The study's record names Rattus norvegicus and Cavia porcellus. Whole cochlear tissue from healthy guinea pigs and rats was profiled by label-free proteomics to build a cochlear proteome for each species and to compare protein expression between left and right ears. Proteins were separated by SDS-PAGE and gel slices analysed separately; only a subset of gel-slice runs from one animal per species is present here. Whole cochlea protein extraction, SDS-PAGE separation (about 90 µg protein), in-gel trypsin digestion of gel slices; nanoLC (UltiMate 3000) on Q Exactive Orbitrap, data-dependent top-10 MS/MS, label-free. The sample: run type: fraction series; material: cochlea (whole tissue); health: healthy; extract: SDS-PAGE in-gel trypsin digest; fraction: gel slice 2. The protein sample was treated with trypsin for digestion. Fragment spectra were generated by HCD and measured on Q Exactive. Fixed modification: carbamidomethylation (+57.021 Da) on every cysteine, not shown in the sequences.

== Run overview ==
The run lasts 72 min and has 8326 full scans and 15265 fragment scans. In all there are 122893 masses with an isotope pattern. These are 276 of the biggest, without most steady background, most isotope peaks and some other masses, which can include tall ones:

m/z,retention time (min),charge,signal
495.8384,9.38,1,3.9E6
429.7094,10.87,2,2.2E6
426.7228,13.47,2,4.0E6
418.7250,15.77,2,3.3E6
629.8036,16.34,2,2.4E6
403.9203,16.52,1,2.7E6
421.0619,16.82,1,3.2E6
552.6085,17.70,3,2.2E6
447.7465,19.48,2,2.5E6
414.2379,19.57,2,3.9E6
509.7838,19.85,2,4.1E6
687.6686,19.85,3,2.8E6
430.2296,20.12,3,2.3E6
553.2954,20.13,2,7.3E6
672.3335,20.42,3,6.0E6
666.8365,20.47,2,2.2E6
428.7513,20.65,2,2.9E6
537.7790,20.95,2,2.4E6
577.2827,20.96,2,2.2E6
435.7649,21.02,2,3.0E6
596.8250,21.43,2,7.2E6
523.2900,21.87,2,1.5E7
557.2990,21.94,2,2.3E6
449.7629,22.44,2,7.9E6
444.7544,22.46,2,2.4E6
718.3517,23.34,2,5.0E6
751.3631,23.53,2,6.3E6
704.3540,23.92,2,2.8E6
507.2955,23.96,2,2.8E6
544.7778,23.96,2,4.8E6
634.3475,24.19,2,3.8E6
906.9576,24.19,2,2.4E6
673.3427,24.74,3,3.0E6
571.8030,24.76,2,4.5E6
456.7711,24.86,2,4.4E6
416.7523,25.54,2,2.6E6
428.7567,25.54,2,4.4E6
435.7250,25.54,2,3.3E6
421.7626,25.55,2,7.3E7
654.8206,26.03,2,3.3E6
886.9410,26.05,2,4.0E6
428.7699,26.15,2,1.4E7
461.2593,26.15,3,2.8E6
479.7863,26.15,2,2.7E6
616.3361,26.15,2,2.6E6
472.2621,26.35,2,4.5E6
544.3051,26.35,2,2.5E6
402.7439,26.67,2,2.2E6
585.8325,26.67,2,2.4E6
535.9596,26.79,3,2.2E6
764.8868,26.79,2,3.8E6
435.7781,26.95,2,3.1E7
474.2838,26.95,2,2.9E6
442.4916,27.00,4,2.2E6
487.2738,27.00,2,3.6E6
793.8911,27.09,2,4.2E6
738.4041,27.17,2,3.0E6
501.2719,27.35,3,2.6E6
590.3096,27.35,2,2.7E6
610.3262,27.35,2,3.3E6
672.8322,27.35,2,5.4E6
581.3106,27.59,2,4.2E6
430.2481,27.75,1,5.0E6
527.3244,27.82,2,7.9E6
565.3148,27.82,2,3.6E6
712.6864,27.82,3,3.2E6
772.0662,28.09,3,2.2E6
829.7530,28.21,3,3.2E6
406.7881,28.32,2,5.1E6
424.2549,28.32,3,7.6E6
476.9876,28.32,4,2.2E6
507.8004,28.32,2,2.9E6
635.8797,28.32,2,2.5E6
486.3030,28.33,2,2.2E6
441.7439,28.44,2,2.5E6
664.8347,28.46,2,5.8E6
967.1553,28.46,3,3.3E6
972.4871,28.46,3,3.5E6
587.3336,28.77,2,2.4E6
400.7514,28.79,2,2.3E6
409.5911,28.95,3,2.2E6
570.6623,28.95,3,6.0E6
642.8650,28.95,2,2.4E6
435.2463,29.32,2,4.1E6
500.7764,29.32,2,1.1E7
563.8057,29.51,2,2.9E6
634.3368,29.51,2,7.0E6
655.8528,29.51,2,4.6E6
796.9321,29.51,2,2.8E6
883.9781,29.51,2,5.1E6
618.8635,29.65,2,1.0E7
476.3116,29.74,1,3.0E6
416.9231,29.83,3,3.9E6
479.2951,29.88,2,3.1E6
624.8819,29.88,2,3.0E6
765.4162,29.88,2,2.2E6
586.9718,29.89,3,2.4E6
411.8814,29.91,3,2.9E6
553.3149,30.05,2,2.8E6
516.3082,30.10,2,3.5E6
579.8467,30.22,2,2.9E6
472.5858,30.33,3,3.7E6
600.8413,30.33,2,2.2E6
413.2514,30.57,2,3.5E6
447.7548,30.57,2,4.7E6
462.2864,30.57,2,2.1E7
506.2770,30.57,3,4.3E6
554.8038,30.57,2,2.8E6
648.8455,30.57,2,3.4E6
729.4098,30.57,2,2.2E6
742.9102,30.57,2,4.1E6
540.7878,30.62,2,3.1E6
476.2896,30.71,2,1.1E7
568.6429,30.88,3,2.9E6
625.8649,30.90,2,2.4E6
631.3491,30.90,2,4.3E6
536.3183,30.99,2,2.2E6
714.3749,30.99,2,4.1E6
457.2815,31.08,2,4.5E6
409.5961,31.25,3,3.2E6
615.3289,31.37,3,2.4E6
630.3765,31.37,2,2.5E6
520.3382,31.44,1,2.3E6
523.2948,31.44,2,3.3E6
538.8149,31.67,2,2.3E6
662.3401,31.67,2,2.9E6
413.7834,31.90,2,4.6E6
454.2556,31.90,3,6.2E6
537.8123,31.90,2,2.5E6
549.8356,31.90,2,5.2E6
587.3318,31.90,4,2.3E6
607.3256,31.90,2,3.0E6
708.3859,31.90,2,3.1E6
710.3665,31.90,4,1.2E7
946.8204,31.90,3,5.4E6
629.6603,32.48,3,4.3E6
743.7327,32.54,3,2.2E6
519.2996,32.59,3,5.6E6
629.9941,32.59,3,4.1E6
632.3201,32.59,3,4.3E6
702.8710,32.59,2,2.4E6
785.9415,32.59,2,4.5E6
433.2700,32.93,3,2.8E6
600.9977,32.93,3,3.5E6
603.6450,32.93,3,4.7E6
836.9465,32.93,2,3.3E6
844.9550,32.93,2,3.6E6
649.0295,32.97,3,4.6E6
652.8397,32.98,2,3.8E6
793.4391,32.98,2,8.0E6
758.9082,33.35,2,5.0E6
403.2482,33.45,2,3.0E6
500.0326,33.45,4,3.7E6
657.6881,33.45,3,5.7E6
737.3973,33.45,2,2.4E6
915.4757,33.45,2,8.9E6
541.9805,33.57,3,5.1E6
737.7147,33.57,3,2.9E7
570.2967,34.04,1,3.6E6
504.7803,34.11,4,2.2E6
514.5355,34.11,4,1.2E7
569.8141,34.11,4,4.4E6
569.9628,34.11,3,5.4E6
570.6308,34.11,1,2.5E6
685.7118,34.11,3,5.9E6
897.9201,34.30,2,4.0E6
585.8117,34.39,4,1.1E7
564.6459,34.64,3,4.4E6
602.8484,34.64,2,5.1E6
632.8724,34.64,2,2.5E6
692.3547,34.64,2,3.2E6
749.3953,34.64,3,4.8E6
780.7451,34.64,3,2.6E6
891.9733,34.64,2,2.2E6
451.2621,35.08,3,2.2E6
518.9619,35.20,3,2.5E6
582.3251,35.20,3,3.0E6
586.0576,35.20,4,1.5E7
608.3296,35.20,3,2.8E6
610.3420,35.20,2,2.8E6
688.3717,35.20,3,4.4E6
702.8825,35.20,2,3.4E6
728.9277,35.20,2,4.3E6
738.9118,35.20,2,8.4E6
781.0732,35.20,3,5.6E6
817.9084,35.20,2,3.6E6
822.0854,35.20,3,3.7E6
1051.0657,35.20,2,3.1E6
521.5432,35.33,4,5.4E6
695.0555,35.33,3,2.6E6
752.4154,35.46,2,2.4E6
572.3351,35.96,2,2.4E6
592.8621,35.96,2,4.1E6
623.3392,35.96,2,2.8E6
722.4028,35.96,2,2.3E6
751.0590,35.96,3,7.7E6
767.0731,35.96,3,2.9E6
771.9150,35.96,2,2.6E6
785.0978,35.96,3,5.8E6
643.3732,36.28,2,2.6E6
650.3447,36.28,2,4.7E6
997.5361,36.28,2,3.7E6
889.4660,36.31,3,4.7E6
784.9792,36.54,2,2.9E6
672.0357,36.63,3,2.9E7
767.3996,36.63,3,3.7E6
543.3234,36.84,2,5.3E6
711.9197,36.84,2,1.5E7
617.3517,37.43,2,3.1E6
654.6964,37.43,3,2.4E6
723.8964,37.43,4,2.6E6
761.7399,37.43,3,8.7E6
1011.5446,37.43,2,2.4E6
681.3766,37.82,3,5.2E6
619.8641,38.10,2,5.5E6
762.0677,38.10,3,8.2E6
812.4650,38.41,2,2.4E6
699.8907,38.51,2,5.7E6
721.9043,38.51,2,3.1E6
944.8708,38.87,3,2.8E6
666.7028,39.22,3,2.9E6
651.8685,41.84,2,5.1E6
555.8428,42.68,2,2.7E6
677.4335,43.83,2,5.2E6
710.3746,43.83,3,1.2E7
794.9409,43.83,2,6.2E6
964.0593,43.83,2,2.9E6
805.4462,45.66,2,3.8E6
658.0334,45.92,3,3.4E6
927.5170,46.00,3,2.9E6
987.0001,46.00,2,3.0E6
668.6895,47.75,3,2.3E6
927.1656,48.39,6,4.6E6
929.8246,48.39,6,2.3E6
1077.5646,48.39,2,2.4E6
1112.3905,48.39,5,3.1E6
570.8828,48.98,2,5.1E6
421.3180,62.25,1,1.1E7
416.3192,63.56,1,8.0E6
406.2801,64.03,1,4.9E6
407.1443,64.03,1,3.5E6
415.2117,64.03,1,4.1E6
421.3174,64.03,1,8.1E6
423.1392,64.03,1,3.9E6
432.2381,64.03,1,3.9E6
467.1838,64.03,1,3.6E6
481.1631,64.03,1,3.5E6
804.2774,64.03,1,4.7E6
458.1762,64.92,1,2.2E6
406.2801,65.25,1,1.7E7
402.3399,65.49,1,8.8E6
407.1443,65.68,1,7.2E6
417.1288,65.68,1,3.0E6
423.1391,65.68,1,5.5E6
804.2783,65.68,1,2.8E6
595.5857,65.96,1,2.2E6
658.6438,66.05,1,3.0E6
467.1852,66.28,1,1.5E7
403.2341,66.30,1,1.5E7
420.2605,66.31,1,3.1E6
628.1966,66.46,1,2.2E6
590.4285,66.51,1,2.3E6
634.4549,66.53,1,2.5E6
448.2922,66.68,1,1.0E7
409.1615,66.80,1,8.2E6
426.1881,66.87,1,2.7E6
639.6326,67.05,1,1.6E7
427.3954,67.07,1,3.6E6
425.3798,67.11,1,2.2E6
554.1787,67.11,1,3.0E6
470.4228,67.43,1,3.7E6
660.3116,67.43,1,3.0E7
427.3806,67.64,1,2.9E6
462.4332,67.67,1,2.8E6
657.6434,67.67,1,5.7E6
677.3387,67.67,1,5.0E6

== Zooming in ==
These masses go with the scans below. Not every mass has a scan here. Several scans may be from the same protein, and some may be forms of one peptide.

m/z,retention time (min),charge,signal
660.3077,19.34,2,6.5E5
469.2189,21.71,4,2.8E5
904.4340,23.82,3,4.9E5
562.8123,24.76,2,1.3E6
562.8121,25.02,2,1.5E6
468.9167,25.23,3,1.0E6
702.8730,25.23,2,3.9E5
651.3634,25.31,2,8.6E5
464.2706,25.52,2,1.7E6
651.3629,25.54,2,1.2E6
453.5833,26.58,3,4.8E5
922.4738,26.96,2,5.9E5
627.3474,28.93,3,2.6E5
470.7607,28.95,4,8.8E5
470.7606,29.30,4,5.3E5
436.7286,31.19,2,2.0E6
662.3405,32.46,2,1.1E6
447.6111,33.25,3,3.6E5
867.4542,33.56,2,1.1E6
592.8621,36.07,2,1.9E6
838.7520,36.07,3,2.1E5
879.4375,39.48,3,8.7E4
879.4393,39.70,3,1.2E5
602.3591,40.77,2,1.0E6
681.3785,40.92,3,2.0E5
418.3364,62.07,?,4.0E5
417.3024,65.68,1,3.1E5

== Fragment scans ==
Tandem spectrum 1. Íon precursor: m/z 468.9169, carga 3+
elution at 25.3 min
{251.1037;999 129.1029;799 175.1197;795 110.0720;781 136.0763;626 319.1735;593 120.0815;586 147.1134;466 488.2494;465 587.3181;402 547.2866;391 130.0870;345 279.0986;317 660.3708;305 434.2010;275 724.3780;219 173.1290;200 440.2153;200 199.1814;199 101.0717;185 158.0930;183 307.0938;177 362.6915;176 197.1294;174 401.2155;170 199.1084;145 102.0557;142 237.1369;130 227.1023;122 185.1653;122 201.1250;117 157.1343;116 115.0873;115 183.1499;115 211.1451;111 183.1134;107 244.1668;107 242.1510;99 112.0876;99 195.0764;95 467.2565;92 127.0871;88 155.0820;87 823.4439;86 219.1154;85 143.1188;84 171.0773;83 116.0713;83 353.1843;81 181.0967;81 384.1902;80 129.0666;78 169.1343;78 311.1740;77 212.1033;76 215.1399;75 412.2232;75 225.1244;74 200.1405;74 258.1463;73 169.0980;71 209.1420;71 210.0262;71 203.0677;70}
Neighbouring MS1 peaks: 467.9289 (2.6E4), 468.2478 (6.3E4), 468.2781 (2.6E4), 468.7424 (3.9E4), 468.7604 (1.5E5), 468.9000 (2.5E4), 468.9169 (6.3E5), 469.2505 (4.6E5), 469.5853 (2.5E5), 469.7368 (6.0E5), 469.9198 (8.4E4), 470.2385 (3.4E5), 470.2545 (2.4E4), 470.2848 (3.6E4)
Peptide call: NPELQVHVSPER 99%
From: Inter-alpha-trypsin inhibitor heavy chain 4 (ITIH4, H0UTK9, Cavia porcellus)
Peak assignments:
175.1197: y1
401.2155: y3
488.2494: y4
587.3181: y5
724.3780: y6
362.6915: y6++
823.4439: y7
412.2232: y7++
212.1033: b2
158.0930: y1-NH3
384.1902: y3-NH3
195.0764: b2-NH3
101.0717: imm. Q
102.0557: imm. E
110.0720: imm. H
112.0876: imm. R-NH3
Likely interfering peptide: DYLIDGSR, charge 2, m/z 469.74; its peaks: b2 279.0986, y3 319.1735, y4 434.2010, y5 547.2866, y6 660.3708

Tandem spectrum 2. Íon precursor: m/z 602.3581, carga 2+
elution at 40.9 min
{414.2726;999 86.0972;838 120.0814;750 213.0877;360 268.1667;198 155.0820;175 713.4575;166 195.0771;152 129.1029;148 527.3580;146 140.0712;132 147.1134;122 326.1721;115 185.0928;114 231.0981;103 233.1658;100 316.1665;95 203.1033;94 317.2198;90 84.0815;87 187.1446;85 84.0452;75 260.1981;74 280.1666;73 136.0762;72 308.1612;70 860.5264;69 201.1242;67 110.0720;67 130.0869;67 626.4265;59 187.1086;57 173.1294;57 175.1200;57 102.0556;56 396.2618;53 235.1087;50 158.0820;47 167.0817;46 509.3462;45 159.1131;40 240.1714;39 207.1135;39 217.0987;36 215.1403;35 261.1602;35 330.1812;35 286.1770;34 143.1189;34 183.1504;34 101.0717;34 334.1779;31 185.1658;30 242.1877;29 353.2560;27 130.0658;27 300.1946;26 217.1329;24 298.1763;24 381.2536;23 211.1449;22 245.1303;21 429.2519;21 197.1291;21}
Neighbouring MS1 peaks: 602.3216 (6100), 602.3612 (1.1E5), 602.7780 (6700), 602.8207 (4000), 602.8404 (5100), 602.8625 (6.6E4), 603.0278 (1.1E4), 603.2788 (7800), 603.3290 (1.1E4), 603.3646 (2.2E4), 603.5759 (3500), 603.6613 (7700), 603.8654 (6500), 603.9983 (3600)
Peptide call: ETLFSVLPGLK 99%
From: Inter-alpha-trypsin inhibitor heavy chain 4 (ITIH4, H0UTK9, Cavia porcellus)
Peak assignments:
147.1134: y1
260.1981: y2
317.2198: y3
414.2726: y4
527.3580: y5
626.4265: y6
713.4575: y7
860.5264: y8
231.0981: b2
129.1029: y1-H2O
130.0869: y1-NH3
242.1877: y2-H2O
300.1946: y3-NH3
396.2618: y4-H2O
213.0877: b2-H2O
326.1721: b3-H2O
102.0556: a1
203.1033: a2
155.0820: int. PG
159.1131: int. SV-CO
183.1504: int. LP-CO
187.1086: int. SV
187.1446: int. TL-CO
197.1291: int. TL-H2O
207.1135: int. FS-CO
211.1449: int. LP
215.1403: int. TL
217.0987: int. FS-H2O
233.1658: int. LF-CO
235.1087: int. FS
261.1602: int. LF
268.1667: int. LPG
316.1665: int. FSV-H2O
334.1779: int. FSV
381.2536: int. LPGL
84.0452: imm. E-H2O
84.0815: imm. K-NH3
86.0972: imm. L/I
120.0814: imm. F

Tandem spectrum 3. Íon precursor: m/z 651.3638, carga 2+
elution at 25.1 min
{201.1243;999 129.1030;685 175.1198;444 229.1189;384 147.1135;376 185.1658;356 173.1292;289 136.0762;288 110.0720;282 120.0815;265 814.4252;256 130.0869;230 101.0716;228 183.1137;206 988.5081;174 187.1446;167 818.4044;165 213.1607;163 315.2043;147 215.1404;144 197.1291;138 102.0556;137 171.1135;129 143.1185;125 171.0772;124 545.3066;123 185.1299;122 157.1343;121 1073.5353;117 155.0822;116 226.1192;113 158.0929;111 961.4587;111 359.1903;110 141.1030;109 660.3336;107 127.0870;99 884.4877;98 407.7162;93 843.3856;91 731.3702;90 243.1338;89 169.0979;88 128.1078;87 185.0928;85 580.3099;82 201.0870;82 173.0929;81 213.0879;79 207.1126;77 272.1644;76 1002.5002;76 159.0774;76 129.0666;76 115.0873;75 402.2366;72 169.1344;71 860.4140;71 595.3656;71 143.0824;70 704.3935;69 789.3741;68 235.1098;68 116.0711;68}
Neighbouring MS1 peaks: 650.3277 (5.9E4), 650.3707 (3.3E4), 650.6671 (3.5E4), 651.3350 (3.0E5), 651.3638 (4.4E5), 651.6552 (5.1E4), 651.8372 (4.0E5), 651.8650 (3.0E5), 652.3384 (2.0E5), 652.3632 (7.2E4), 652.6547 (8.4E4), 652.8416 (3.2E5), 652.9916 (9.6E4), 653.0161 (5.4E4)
Peptide call: VTIGLSSQNSPAK 99%
From: Inter-alpha-trypsin inhibitor heavy chain 4 (ITIH4, H0UTK9, Cavia porcellus)
Peak assignments:
147.1135: y1
315.2043: y3
402.2366: y4
731.3702: y7
818.4044: y8
988.5081: y10
201.1243: b2
129.1030: y1-H2O
130.0869: y1-NH3
183.1137: b2-H2O
173.1292: a2
101.0716: imm. Q

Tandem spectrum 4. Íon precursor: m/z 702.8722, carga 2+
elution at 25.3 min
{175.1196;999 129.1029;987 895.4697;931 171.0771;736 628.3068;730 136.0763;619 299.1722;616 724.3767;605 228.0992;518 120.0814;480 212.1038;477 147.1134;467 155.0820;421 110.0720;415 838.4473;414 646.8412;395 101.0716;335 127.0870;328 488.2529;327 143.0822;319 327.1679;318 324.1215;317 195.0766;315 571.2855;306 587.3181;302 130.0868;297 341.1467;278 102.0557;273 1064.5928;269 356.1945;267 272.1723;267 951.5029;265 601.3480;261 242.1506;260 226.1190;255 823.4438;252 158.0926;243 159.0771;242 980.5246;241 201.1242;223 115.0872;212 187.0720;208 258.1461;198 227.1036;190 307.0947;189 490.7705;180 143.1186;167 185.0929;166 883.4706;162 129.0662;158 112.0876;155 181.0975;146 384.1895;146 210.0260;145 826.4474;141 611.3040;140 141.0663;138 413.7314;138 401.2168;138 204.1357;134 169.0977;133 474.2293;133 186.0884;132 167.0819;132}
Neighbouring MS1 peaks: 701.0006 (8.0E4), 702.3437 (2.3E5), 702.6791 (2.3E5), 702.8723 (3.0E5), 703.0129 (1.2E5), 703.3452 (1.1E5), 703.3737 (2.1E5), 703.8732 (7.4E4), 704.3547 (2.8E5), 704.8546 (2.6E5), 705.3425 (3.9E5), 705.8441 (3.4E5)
The same neutral mass as scan 1, in a different charge state and at about the same time. Shared peaks include scan 1's b2, y1, y3, y4, y5, y6 and y7.
Peptide call: NPELQVHVSPER 99%
From: Inter-alpha-trypsin inhibitor heavy chain 4 (ITIH4, H0UTK9, Cavia porcellus)
Peak assignments:
175.1196: y1
401.2168: y3
488.2529: y4
587.3181: y5
724.3767: y6
823.4438: y7
951.5029: y8
1064.5928: y9
212.1038: b2
341.1467: b3
158.0926: y1-NH3
384.1895: y3-NH3
195.0766: b2-NH3
324.1215: b3-NH3
101.0716: imm. Q
102.0557: imm. E
110.0720: imm. H
112.0876: imm. R-NH3

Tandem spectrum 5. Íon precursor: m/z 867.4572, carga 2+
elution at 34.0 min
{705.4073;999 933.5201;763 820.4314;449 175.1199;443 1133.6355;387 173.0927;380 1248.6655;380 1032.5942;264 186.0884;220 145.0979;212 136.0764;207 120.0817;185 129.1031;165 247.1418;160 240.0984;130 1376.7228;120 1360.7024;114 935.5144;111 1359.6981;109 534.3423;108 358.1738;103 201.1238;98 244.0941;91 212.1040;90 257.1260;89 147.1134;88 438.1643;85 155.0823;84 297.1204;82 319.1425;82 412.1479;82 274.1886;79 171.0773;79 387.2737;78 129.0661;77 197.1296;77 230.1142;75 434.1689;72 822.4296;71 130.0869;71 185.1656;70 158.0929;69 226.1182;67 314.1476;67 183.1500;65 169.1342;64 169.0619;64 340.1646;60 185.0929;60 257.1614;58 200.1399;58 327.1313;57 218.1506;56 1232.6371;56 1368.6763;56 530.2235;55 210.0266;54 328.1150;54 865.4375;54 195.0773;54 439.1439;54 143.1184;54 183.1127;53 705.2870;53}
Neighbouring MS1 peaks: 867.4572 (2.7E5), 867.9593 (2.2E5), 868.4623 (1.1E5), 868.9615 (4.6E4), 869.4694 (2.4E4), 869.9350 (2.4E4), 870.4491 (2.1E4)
Peptide call: TAGQQDTVLDGNFIVR 99%
From: Inter-alpha-trypsin inhibitor heavy chain 4 (ITIH4, H0UTK9, Cavia porcellus)
Peak assignments:
175.1199: y1
274.1886: y2
387.2737: y3
534.3423: y4
705.4073: y6
820.4314: y7
933.5201: y8
1032.5942: y9
1133.6355: y10
1248.6655: y11
1376.7228: y12
173.0927: b2
230.1142: b3
358.1738: b4
158.0929: y1-NH3
257.1614: y2-NH3
1359.6981: y12-NH3
155.0823: b2-H2O
212.1040: b3-H2O
340.1646: b4-H2O
145.0979: a2
129.0661: int. AG
183.1127: int. TV-H2O
186.0884: int. GQ
201.1238: int. TV
244.0941: int. QD
257.1260: int. QQ
314.1476: int. GQQ
319.1425: int. GNF
434.1689: int. DGNF
120.0817: imm. F
1360.7024: y12-NH3 13C

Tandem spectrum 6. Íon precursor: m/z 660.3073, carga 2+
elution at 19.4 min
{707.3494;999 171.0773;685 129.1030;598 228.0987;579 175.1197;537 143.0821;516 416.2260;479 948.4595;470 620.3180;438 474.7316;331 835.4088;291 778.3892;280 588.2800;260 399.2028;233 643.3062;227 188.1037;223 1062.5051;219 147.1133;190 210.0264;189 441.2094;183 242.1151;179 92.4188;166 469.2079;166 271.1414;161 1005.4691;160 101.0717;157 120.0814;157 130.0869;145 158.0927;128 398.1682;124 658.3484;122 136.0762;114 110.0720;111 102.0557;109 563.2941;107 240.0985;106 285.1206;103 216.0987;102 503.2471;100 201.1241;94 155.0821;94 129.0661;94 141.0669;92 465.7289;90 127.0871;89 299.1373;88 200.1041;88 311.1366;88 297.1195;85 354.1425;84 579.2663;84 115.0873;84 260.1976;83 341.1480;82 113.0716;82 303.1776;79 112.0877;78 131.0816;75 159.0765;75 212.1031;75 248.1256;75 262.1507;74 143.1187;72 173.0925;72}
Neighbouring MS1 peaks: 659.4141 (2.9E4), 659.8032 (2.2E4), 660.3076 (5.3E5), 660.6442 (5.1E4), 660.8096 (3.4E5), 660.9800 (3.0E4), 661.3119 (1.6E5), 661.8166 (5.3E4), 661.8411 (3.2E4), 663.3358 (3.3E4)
Peptide call: GSP[+15.9949]GGP[+15.9949]GASGFP[+15.9949]GAR 75%
From: Collagen type III alpha 1 chain (COL3A1, H0V8P9, Cavia porcellus), if the peptide is right
Peak assignments:
175.1197: y1
303.1776: y3
416.2260: y4
563.2941: y5
620.3180: y6
707.3494: y7
778.3892: y8
835.4088: y9
948.4595: y10
474.7316: y10++
1005.4691: y11
503.2471: y11++
1062.5051: y12
588.2800: y13++
158.0927: y1-NH3
399.2028: y4-NH3
465.7289: y10-H2O++
579.2663: y13-H2O++
240.0985: b3-H2O
297.1195: b4-H2O
354.1425: b5-H2O
101.0717: int. GA-CO
129.0661: int. GA
131.0816: int. AS-CO
141.0669: int. AS-H2O
143.0821: int. P[+15.9949]G-CO
159.0765: int. AS
171.0773: int. P[+15.9949]G
216.0987: int. GAS
228.0987: int. P[+15.9949]GG
242.1151: int. P[+15.9949]GA
285.1206: int. GGP[+15.9949]G
299.1373: int. GP[+15.9949]GA
341.1480: int. P[+15.9949]GGP[+15.9949]
398.1682: int. P[+15.9949]GGP[+15.9949]G
469.2079: int. P[+15.9949]GGP[+15.9949]GA
112.0877: imm. R-NH3
120.0814: imm. F

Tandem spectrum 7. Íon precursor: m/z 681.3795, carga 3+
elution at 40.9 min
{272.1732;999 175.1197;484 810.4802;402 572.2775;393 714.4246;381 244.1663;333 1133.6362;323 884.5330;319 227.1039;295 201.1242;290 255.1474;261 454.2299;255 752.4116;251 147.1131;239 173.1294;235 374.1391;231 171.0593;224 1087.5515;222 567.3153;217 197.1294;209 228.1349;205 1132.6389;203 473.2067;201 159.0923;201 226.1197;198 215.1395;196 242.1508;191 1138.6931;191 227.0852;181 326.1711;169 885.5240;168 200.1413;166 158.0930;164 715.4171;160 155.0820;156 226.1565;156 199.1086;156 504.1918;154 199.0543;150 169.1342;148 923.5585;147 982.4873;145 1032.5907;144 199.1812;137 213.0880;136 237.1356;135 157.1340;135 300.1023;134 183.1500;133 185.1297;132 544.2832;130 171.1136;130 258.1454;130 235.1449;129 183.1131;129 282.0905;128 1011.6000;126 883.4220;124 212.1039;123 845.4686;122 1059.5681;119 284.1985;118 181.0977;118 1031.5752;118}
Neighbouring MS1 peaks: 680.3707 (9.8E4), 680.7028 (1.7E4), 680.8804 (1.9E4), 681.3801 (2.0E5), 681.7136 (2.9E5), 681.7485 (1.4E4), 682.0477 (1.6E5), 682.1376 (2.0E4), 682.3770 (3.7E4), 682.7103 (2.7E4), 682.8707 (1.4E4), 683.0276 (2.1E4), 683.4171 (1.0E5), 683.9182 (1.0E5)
Peptide call: no reliable match

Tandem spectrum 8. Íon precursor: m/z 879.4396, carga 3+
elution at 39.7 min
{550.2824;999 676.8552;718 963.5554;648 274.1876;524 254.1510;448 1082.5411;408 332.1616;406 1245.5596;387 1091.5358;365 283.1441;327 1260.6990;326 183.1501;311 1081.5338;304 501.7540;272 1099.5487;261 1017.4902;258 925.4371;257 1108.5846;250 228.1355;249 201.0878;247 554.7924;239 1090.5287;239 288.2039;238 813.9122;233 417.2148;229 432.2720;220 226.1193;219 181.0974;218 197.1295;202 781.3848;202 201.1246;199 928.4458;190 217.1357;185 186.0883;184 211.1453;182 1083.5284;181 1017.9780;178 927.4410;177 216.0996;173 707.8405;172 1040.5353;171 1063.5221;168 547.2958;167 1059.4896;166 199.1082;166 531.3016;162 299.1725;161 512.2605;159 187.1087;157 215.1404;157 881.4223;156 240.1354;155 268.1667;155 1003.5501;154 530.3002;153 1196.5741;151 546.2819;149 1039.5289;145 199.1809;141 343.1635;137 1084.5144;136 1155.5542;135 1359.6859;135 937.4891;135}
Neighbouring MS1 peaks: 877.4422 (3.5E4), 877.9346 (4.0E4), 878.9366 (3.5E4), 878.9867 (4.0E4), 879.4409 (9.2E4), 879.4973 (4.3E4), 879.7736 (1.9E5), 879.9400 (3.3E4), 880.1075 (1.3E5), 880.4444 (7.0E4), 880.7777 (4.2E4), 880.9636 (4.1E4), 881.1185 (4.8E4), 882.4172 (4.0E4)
Peptide call: GTLGQFYQDVLWEPPAATDDTRR 90%
From: Inter-alpha-trypsin inhibitor heavy chain 4 (ITIH4, H0UTK9, Cavia porcellus)
Peak assignments:
432.2720: y3
547.2958: y4
501.7540: y9++
1099.5487: y10
550.2824: y10++
707.8405: y12++
813.9122: y14++
1090.5287: y18++
1081.5338: y10-H2O
1082.5411: y10-NH3
254.1510: b3-H2O
1091.5358: b10-H2O
240.1354: int. PAA
299.1725: int. LGQ
343.1635: int. QDV

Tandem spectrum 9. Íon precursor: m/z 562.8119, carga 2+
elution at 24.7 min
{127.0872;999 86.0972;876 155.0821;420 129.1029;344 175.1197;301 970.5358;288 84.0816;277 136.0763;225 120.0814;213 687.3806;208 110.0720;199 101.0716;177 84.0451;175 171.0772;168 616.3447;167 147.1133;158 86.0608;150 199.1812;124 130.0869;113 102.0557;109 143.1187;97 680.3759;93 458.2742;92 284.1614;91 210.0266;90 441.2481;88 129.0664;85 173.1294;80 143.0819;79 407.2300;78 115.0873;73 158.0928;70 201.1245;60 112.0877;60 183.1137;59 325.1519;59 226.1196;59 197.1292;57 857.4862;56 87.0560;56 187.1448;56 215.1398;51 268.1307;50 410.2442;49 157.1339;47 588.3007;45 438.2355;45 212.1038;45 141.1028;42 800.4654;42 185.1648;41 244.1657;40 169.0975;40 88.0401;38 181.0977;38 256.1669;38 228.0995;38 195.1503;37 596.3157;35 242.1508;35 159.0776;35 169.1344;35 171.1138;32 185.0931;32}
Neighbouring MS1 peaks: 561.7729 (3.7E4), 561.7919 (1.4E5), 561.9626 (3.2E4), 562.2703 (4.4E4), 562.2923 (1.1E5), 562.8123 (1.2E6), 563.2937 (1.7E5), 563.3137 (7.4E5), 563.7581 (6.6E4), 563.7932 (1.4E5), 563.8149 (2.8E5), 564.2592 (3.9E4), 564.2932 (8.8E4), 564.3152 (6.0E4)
Peptide call: GPP[+15.9949]GLAGTP[+15.9949]GLR 75%
From: Collagen type III alpha 1 chain (COL3A1, H0V8P9, Cavia porcellus), if the peptide is right
Peak assignments:
175.1197: y1
458.2742: y4
616.3447: y6
687.3806: y7
800.4654: y8
857.4862: y9
970.5358: y10
155.0821: b2
268.1307: b3
325.1519: b4
438.2355: b5
158.0928: y1-NH3
441.2481: y4-NH3
127.0872: a2
410.2442: a5
101.0716: int. AG-CO
129.0664: int. AG
143.0819: int. P[+15.9949]G-CO
143.1187: int. GL-CO
159.0776: int. GT
171.0772: int. P[+15.9949]G
171.1138: int. GL
242.1508: int. GLA
284.1614: int. P[+15.9949]GL
86.0972: imm. L/I
112.0877: imm. R-NH3

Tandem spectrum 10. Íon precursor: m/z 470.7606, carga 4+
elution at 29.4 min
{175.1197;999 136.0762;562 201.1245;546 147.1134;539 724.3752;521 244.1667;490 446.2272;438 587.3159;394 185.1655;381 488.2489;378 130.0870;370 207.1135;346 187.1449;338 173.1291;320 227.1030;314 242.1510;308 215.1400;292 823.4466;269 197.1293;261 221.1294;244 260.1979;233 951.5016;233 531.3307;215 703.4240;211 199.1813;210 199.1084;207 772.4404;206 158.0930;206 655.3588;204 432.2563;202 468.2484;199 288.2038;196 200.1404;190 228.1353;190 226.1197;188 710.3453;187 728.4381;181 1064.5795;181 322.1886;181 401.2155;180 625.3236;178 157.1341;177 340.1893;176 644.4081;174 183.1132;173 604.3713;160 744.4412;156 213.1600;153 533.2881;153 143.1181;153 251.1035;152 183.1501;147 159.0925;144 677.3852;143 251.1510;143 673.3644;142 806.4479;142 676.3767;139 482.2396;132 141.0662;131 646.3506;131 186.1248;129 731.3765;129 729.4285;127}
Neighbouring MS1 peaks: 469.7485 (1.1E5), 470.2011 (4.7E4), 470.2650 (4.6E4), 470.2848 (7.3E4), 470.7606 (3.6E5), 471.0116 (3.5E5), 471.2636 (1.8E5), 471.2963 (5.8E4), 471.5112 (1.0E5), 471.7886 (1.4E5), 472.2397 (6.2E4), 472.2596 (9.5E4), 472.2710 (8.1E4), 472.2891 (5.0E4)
Compared with scan 4, the neutral mass is about 475.28 Da heavier. The peaks in common include scan 4's y1, y3, y4, y5, y6, y7, y8 and y9.
Peptide call: VTFKNPELQVHVSPER 99%
From: Inter-alpha-trypsin inhibitor heavy chain 4 (ITIH4, H0UTK9, Cavia porcellus)
Peak assignments:
175.1197: y1
401.2155: y3
488.2489: y4
587.3159: y5
724.3752: y6
823.4466: y7
951.5016: y8
1064.5795: y9
201.1245: b2
158.0930: y1-NH3
183.1132: b2-H2O
173.1291: a2
340.1893: int. PEL
468.2484: int. PELQ

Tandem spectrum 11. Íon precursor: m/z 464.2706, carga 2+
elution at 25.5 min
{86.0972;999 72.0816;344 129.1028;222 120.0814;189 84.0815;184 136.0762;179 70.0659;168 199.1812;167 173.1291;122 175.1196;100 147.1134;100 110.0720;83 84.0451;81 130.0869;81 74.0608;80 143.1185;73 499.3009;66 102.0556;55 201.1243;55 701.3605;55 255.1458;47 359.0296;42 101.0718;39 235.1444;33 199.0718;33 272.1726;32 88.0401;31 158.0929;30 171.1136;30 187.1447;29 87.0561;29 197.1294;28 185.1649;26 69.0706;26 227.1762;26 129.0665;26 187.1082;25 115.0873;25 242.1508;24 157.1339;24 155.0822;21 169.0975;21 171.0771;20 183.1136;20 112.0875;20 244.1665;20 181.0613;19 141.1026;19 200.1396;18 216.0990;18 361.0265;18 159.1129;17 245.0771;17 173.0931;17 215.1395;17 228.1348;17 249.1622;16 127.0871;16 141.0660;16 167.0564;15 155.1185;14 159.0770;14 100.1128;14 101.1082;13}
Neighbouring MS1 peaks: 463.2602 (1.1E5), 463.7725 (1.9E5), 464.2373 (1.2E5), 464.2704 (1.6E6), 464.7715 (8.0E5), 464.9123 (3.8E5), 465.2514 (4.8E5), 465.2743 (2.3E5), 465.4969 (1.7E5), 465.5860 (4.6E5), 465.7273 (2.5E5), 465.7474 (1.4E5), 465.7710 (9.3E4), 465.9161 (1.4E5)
Peptide call: ILSDLNPR 95%
From: Inter-alpha-trypsin inhibitor heavy chain 4 (ITIH4, H0UTK9, Cavia porcellus)
Peak assignments:
175.1196: y1
272.1726: y2
499.3009: y4
701.3605: y6
227.1762: b2
158.0929: y1-NH3
255.1458: y2-NH3
199.1812: a2
70.0659: imm. P
86.0972: imm. L/I
87.0561: imm. N
88.0401: imm. D
112.0875: imm. R-NH3

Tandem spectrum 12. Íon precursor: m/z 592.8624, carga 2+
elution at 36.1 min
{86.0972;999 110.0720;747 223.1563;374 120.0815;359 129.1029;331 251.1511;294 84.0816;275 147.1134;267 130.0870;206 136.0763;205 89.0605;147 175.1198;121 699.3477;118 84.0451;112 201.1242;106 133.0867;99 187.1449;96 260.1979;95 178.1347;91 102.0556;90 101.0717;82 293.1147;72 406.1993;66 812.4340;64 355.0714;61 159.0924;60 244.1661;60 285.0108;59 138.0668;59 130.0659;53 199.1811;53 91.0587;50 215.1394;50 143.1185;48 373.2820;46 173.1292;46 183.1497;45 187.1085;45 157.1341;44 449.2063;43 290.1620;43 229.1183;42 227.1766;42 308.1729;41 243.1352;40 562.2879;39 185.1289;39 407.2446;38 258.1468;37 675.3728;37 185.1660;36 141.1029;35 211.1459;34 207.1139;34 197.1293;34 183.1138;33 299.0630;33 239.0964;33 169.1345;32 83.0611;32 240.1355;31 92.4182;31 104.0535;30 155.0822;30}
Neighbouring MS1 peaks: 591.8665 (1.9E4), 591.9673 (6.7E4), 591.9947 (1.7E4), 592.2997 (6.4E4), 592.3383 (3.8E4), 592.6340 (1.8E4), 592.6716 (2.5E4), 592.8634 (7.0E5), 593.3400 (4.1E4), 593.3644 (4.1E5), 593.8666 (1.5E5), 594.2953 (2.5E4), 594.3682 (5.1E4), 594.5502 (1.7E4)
Peptide call: HLGVYELLLK 99%
From: Inter-alpha-trypsin inhibitor heavy chain 4 (ITIH4, H0UTK9, Cavia porcellus)
Peak assignments:
147.1134: y1
260.1979: y2
373.2820: y3
251.1511: b2
308.1729: b3
407.2446: b4
699.3477: b6
812.4340: b7
129.1029: y1-H2O
130.0870: y1-NH3
290.1620: b3-H2O
223.1563: a2
199.1811: int. LL-CO
215.1394: int. EL-CO
227.1766: int. LL
243.1352: int. EL
293.1147: int. YE
406.1993: int. YEL
449.2063: int. GVYE
84.0451: imm. E-H2O
84.0816: imm. K-NH3
86.0972: imm. L/I
102.0556: imm. E
110.0720: imm. H
136.0763: imm. Y

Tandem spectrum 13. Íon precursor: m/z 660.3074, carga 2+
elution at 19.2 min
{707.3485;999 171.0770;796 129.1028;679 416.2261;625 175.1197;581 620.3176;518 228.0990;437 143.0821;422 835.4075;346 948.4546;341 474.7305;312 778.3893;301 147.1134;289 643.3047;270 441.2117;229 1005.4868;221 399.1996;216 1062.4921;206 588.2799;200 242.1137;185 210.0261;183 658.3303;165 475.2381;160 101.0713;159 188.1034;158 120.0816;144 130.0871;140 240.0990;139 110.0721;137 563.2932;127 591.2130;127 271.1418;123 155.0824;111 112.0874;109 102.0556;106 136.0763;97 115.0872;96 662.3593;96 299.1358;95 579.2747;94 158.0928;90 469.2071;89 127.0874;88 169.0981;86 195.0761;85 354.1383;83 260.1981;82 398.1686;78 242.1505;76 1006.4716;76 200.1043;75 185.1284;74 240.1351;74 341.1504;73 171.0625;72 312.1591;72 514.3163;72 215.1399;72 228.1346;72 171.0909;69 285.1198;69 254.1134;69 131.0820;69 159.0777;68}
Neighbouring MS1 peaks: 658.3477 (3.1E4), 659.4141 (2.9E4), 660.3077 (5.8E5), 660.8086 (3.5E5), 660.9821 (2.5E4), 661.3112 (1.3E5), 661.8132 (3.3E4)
Peptide call: GSP[+15.9949]GGP[+15.9949]GASGFP[+15.9949]GAR 75%
From: Collagen type III alpha 1 chain (COL3A1, H0V8P9, Cavia porcellus), if the peptide is right
Peak assignments:
175.1197: y1
416.2261: y4
563.2932: y5
620.3176: y6
707.3485: y7
778.3893: y8
835.4075: y9
948.4546: y10
474.7305: y10++
1005.4868: y11
1062.4921: y12
588.2799: y13++
158.0928: y1-NH3
399.1996: y4-NH3
579.2747: y13-H2O++
240.0990: b3-H2O
354.1383: b5-H2O
131.0820: int. AS-CO
143.0821: int. P[+15.9949]G-CO
159.0777: int. AS
171.0770: int. P[+15.9949]G
228.0990: int. P[+15.9949]GG
242.1137: int. P[+15.9949]GA
285.1198: int. GGP[+15.9949]G
299.1358: int. GP[+15.9949]GA
398.1686: int. P[+15.9949]GGP[+15.9949]G
469.2071: int. P[+15.9949]GGP[+15.9949]GA
112.0874: imm. R-NH3
120.0816: imm. F

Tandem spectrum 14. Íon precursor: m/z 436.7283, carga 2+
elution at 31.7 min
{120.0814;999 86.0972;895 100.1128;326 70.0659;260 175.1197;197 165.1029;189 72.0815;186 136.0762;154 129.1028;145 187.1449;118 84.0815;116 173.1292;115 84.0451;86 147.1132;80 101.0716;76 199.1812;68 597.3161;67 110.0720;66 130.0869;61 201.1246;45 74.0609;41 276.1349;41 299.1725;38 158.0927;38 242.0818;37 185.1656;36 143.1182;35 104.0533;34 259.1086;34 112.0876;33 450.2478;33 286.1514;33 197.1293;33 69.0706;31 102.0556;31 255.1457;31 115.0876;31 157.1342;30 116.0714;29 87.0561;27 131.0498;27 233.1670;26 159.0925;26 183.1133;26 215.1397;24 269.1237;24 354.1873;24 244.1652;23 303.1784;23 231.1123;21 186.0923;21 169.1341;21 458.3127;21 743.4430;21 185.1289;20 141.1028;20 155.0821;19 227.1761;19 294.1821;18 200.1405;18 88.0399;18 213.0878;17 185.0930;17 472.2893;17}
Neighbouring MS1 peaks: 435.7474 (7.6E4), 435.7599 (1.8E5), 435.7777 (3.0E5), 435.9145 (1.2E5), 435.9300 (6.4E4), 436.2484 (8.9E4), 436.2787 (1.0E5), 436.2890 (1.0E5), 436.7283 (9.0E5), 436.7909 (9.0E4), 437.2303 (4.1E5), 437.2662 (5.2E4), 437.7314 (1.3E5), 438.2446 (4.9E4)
Peptide call: no peptide assigned

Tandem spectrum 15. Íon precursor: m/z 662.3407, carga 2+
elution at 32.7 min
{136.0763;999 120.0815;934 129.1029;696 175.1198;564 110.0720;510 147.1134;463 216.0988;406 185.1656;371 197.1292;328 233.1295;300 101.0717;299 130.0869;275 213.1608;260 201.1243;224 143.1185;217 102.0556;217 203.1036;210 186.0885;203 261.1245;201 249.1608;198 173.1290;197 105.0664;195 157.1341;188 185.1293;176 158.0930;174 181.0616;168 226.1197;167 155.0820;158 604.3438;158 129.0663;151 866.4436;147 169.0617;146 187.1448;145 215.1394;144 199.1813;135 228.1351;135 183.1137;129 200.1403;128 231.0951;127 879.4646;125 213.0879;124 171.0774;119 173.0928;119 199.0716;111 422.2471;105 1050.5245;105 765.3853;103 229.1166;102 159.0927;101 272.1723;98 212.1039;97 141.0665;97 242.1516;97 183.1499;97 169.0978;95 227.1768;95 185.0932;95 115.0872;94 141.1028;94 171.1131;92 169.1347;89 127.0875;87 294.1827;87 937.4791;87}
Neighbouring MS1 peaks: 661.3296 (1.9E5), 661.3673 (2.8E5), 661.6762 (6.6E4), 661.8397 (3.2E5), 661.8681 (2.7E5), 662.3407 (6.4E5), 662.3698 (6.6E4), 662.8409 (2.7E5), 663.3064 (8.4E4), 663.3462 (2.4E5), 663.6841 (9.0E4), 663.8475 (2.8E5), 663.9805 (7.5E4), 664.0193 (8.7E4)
Peptide call: GQPYIDEVGAFK 90%
From: Myelin protein P0 (MPZ, H0WE32, Cavia porcellus)
Peak assignments:
147.1134: y1
294.1827: y2
422.2471: y4
765.3853: y7
186.0885: b2
129.1029: y1-H2O
130.0869: y1-NH3
169.0617: b2-NH3
158.0930: a2
228.1351: int. VGA
101.0717: imm. Q
102.0556: imm. E
120.0815: imm. F
136.0763: imm. Y

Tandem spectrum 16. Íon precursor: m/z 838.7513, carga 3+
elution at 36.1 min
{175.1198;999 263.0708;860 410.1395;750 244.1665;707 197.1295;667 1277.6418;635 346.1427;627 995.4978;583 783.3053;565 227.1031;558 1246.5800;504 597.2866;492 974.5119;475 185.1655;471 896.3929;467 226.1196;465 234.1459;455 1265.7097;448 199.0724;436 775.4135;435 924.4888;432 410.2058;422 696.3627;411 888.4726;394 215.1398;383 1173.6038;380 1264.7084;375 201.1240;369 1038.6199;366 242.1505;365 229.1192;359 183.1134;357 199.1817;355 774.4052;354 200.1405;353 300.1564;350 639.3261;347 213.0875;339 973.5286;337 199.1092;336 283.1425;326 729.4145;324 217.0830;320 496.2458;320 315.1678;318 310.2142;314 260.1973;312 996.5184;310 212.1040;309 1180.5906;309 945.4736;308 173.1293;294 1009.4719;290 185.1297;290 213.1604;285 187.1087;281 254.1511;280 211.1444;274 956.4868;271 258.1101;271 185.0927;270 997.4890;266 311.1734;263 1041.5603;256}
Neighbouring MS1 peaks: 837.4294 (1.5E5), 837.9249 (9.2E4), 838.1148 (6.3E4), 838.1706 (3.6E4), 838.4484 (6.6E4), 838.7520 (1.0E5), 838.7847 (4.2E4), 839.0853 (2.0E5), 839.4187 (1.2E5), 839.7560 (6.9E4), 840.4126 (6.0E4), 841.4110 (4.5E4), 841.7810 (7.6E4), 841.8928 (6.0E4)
Peptide call: HTQGPM[+15.9949]DLLLDPGQGLEVTGEYK 90%
From: Inter-alpha-trypsin inhibitor heavy chain 4 (ITIH4, H0UTK9, Cavia porcellus)
Peak assignments:
496.2458: y4
597.2866: y5
696.3627: y6
995.4978: y9
1180.5906: y11
1277.6418: y12
639.3261: y12++
997.4890: y18++
783.3053: b7
896.3929: b8
1009.4719: b9
945.4736: b9-CH4SO

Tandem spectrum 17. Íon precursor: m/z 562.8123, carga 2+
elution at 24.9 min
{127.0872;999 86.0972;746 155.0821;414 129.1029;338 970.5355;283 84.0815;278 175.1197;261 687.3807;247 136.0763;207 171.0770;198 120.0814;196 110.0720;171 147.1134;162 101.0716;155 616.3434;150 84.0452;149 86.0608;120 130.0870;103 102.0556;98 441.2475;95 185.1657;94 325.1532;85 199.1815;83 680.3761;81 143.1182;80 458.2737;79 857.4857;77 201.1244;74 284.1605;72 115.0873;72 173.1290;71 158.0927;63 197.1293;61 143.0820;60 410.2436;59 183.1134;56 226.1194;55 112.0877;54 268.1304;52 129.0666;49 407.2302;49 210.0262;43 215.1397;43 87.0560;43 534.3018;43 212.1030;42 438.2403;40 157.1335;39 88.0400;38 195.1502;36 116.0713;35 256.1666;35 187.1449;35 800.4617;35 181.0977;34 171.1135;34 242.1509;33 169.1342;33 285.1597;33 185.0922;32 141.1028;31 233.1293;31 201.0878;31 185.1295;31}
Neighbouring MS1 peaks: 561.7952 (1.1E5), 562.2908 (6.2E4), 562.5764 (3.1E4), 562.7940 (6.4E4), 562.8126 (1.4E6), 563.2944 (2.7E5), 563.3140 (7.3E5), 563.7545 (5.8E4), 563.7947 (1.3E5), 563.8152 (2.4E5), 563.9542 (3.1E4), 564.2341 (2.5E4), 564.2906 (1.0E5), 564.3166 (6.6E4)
Peptide call: GPP[+15.9949]GLAGTP[+15.9949]GLR 75%
From: Collagen type III alpha 1 chain (COL3A1, H0V8P9, Cavia porcellus), if the peptide is right
Peak assignments:
175.1197: y1
458.2737: y4
616.3434: y6
687.3807: y7
800.4617: y8
857.4857: y9
970.5355: y10
534.3018: y11++
155.0821: b2
268.1304: b3
325.1532: b4
438.2403: b5
158.0927: y1-NH3
441.2475: y4-NH3
127.0872: a2
410.2436: a5
101.0716: int. AG-CO
129.0666: int. AG
143.0820: int. P[+15.9949]G-CO
143.1182: int. GL-CO
157.1335: int. LA-CO
171.0770: int. P[+15.9949]G
171.1135: int. GL
185.1295: int. LA
242.1509: int. GLA
284.1605: int. P[+15.9949]GL
86.0972: imm. L/I
112.0877: imm. R-NH3

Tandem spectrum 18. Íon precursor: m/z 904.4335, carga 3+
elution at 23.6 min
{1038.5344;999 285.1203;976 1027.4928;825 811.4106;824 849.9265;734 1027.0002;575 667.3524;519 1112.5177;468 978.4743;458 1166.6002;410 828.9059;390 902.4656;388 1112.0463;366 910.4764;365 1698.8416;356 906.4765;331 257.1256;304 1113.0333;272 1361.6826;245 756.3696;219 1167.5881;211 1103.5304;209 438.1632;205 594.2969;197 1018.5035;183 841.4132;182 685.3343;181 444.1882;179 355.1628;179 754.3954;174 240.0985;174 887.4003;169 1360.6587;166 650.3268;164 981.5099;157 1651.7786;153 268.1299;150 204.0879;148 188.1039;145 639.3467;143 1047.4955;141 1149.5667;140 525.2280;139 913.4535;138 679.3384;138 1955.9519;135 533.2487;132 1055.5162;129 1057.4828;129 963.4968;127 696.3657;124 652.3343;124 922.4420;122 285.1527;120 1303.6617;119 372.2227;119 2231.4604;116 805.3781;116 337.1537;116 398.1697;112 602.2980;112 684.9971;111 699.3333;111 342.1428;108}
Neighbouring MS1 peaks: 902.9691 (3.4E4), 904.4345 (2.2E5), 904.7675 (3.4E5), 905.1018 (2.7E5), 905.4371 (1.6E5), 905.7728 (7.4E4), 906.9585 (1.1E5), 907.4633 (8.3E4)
Peptide call: GFP[+15.9949]GNP[+15.9949]GPP[+15.9949]GSP[+15.9949]GPAGHQGAVGSP[+15.9949]GPAGPR 30%
From: Collagen type III alpha 1 chain (COL3A1, H0V8P9, Cavia porcellus), if the peptide is right
Peak assignments:
667.3524: y7
754.3954: y8
811.4106: y9
910.4764: y10
981.5099: y11
1038.5344: y12
1166.6002: y13
1303.6617: y14
652.3343: y14++
1360.6587: y15
1698.8416: y19
849.9265: y19++
1955.9519: y22
978.4743: y22++
1027.0002: y23++
1055.5162: y24++
1112.0463: y25++
650.3268: y7-NH3
963.4968: y11-H2O
1149.5667: y13-NH3
756.3696: y17-NH3++
841.4132: y19-NH3++
913.4535: y21-NH3++
1018.5035: y23-NH3++
1103.5304: y25-NH3++
257.1256: int. QGA
268.1299: int. P[+15.9949]GP
285.1203: int. P[+15.9949]GN
342.1428: int. GNP[+15.9949]G
355.1628: int. PP[+15.9949]GS
398.1697: int. P[+15.9949]GNP[+15.9949]
533.2487: int. P[+15.9949]GPAGH
1027.4928: y23++ 13C

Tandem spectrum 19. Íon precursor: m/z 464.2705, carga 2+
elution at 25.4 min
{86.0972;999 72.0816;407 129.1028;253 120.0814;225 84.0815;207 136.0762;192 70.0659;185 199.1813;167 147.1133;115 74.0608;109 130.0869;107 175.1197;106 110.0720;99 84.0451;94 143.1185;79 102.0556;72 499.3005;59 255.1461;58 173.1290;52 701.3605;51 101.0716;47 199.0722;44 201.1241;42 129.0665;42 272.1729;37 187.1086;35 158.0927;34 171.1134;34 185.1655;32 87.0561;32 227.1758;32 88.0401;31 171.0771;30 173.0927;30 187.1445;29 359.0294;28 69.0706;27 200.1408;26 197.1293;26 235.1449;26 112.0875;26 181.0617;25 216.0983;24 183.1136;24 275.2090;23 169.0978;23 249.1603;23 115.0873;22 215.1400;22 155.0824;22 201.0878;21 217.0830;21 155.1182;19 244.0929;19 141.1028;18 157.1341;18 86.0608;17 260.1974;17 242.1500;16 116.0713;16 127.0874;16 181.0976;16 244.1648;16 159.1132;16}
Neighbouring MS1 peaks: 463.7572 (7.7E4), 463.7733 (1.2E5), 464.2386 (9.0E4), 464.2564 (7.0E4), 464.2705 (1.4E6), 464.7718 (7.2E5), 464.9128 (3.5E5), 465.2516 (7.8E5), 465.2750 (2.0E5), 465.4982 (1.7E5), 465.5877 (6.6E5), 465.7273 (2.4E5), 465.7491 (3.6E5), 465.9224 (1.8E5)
Same precursor as scan 11 and at about the same time. Shared peaks include scan 11's b2, y1, y2, y4 and y6.
Peptide call: ILSDLNPR 95%
From: Inter-alpha-trypsin inhibitor heavy chain 4 (ITIH4, H0UTK9, Cavia porcellus)
Peak assignments:
175.1197: y1
272.1729: y2
499.3005: y4
701.3605: y6
227.1758: b2
158.0927: y1-NH3
255.1461: y2-NH3
199.1813: a2
70.0659: imm. P
86.0972: imm. L/I
87.0561: imm. N
88.0401: imm. D
112.0875: imm. R-NH3

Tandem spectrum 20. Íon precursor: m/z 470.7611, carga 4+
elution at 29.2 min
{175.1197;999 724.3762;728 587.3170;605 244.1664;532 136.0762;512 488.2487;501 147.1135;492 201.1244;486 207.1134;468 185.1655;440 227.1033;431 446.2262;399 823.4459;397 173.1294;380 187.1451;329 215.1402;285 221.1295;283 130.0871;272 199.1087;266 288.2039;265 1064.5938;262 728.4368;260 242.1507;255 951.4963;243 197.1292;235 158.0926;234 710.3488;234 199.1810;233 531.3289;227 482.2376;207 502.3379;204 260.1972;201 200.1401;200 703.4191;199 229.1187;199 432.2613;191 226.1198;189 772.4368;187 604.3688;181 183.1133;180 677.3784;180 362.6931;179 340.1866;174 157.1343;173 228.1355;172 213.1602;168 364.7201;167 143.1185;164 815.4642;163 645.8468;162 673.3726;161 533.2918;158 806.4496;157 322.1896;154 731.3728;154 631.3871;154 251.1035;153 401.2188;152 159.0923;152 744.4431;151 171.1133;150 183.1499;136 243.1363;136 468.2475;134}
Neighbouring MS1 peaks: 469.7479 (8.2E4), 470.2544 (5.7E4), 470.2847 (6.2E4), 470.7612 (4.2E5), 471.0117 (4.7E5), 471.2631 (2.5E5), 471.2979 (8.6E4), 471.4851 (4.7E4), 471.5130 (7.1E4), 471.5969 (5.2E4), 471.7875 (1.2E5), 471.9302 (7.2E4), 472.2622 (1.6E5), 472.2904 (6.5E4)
The same precursor as scan 10 and at about the same time. The peaks in common include scan 10's y1, y3, y4, y5, y6, y7, y8 and y9.
Peptide call: VTFKNPELQVHVSPER 99%
From: Inter-alpha-trypsin inhibitor heavy chain 4 (ITIH4, H0UTK9, Cavia porcellus)
Peak assignments:
175.1197: y1
401.2188: y3
488.2487: y4
587.3170: y5
724.3762: y6
362.6931: y6++
823.4459: y7
951.4963: y8
1064.5938: y9
645.8468: y11++
201.1244: b2
158.0926: y1-NH3
183.1133: b2-H2O
173.1294: a2
340.1866: int. PEL
468.2475: int. PELQ

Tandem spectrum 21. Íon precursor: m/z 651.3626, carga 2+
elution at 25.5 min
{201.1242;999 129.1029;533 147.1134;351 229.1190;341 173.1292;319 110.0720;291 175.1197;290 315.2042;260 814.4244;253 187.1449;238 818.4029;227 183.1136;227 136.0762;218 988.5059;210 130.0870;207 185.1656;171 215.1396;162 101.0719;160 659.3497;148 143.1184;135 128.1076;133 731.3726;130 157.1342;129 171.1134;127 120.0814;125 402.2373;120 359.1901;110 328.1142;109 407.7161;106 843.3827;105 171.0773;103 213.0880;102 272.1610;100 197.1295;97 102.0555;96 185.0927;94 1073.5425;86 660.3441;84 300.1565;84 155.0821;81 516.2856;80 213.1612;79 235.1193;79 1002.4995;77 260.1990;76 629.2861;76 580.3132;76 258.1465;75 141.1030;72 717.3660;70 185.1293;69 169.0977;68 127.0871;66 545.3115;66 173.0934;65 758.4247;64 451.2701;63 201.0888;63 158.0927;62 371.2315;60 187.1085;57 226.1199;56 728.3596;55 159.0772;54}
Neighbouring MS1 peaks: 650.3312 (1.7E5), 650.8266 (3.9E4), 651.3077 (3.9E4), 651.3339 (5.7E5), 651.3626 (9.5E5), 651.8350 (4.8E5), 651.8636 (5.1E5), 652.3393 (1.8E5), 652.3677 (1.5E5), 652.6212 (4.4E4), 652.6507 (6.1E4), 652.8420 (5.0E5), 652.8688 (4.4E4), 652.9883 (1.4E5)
The same precursor as scan 3 and at about the same time. Shared peaks include scan 3's b2, y1, y3, y4, y7, y8 and y10.
Peptide call: VTIGLSSQNSPAK 99%
From: Inter-alpha-trypsin inhibitor heavy chain 4 (ITIH4, H0UTK9, Cavia porcellus)
Peak assignments:
147.1134: y1
315.2042: y3
402.2373: y4
516.2856: y5
731.3726: y7
818.4029: y8
988.5059: y10
201.1242: b2
371.2315: b4
129.1029: y1-H2O
130.0870: y1-NH3
183.1136: b2-H2O
173.1292: a2
258.1465: int. GLS
272.1610: int. TIG
101.0719: imm. Q
Likely interfering peptide: DIASTPHELYR, charge 2, m/z 651.34; its peaks: y1 175.1197, b2 229.1190, b3 300.1565, y3 451.2701, y4 580.3132, y6 814.4244, y8 1002.4995, y9 1073.5425

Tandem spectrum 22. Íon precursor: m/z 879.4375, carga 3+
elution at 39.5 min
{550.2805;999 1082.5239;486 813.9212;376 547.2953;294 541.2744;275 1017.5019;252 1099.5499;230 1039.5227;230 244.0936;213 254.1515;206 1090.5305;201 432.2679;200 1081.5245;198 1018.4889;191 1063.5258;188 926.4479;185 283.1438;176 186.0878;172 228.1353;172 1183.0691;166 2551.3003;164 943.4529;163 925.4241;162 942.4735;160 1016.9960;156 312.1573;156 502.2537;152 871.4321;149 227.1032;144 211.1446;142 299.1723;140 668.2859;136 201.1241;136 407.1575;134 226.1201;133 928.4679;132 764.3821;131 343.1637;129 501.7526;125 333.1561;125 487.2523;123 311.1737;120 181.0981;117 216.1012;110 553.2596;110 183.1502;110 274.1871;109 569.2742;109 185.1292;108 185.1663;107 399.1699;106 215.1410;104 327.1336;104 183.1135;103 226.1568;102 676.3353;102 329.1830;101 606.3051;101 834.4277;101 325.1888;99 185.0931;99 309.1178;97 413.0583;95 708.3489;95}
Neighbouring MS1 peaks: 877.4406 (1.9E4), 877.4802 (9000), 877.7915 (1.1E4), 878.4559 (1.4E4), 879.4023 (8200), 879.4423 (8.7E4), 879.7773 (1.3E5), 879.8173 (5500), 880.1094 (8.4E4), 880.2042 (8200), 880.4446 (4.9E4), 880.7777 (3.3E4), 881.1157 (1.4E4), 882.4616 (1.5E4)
The same precursor as scan 8 and at about the same time. Shared peaks include that scan's y3, y4, y9++, y10, y10++, y14++ and y18++.
Peptide call: GTLGQFYQDVLWEPPAATDDTRR 99%
From: Inter-alpha-trypsin inhibitor heavy chain 4 (ITIH4, H0UTK9, Cavia porcellus)
Peak assignments:
432.2679: y3
547.2953: y4
501.7526: y9++
1099.5499: y10
550.2805: y10++
764.3821: y13++
813.9212: y14++
871.4321: y15++
1016.9960: y17++
1090.5305: y18++
1183.0691: y20++
329.1830: b4
1082.5239: y10-NH3
541.2744: y10-H2O++
926.4479: y16-H2O++
254.1515: b3-H2O
311.1737: b4-H2O
186.0878: int. GQ
215.1410: int. TL
227.1032: int. EP
244.0936: int. QD
299.1723: int. LGQ
333.1561: int. GQF
343.1637: int. QDV
407.1575: int. YQD
553.2596: int. PPAATD
502.2537: y9++ 13C
1017.5019: y17++ 13C

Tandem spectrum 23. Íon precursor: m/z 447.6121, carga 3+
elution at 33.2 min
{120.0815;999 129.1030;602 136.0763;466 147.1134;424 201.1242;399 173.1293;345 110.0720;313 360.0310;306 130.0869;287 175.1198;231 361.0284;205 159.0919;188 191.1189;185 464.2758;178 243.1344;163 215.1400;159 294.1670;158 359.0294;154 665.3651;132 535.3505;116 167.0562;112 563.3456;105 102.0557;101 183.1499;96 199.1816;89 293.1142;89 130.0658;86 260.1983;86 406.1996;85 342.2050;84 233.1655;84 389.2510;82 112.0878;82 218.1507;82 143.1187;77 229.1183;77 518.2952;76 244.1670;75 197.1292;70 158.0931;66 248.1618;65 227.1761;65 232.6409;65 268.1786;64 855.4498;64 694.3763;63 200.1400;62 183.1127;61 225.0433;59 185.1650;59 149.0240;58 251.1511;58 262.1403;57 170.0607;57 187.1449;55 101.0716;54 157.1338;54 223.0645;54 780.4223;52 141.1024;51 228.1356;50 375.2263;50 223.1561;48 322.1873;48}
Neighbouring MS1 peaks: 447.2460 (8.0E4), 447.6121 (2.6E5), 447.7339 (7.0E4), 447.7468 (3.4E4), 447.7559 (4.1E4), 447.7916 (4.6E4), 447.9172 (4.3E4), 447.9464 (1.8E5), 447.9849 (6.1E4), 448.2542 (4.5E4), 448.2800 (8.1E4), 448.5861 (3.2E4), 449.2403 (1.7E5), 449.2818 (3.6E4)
Against scan 12, this peptide measures about 156.10 Da heavier. The peaks in common include scan 12's y1 and y2. Moved by the same mass: scan 12's b3 to 464.2758 (b4 here), b4 to 563.3456 (b5 here), b6 to 855.4498 (b7 here).
Peptide call: RHLGVYELLLK 99%
From: Inter-alpha-trypsin inhibitor heavy chain 4 (ITIH4, H0UTK9, Cavia porcellus)
Peak assignments:
147.1134: y1
260.1983: y2
187.1449: y3++
294.1670: b2
464.2758: b4
232.6409: b4++
563.3456: b5
855.4498: b7
129.1030: y1-H2O
130.0869: y1-NH3
535.3505: a5
406.1996: int. YEL
102.0557: imm. E
110.0720: imm. H
112.0878: imm. R-NH3
136.0763: imm. Y

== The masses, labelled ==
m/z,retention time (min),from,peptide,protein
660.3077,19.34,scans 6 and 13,GSP[+15.9949]GGP[+15.9949]GASGFP[+15.9949]GAR (uncertain),"COL3A1, if the peptide is right"
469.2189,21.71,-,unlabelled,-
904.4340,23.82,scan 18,GFP[+15.9949]GNP[+15.9949]GPP[+15.9949]GSP[+15.9949]GPAGHQGAVGSP[+15.9949]GPAGPR (only a guess),"COL3A1, if the peptide is right"
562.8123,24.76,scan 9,GPP[+15.9949]GLAGTP[+15.9949]GLR (uncertain),"COL3A1, if the peptide is right"
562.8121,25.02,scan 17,GPP[+15.9949]GLAGTP[+15.9949]GLR (uncertain),"COL3A1, if the peptide is right"
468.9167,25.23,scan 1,NPELQVHVSPER,ITIH4
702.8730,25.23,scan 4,NPELQVHVSPER,ITIH4
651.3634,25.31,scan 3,VTIGLSSQNSPAK,ITIH4
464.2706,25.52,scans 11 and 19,ILSDLNPR,ITIH4
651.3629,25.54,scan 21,VTIGLSSQNSPAK,ITIH4
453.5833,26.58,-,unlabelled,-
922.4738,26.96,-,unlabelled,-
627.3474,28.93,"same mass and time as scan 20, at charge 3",VTFKNPELQVHVSPER,ITIH4
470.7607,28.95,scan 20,VTFKNPELQVHVSPER,ITIH4
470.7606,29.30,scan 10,VTFKNPELQVHVSPER,ITIH4
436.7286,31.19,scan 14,unlabelled,-
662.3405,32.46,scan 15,GQPYIDEVGAFK,MPZ
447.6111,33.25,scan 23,RHLGVYELLLK,ITIH4
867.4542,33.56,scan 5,TAGQQDTVLDGNFIVR,ITIH4
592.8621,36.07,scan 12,HLGVYELLLK,ITIH4
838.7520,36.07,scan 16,HTQGPM[+15.9949]DLLLDPGQGLEVTGEYK,ITIH4
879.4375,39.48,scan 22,GTLGQFYQDVLWEPPAATDDTRR,ITIH4
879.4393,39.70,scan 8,GTLGQFYQDVLWEPPAATDDTRR,ITIH4
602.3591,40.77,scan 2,ETLFSVLPGLK,ITIH4
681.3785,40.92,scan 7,unlabelled,-
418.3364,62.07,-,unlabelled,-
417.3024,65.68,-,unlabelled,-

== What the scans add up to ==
- Scans 1, 2, 3, 4, 5, 8, 10, 11, 12, 16, 19, 20, 21, 22 and 23: 10 peptides of Inter-alpha-trypsin inhibitor heavy chain 4 (ITIH4, H0UTK9, Cavia porcellus). These scans cover residues 144-154, 217-232, 292-299, 724-746, 757-772, 788-798, 815-827 and 845-867 of its 899 residues.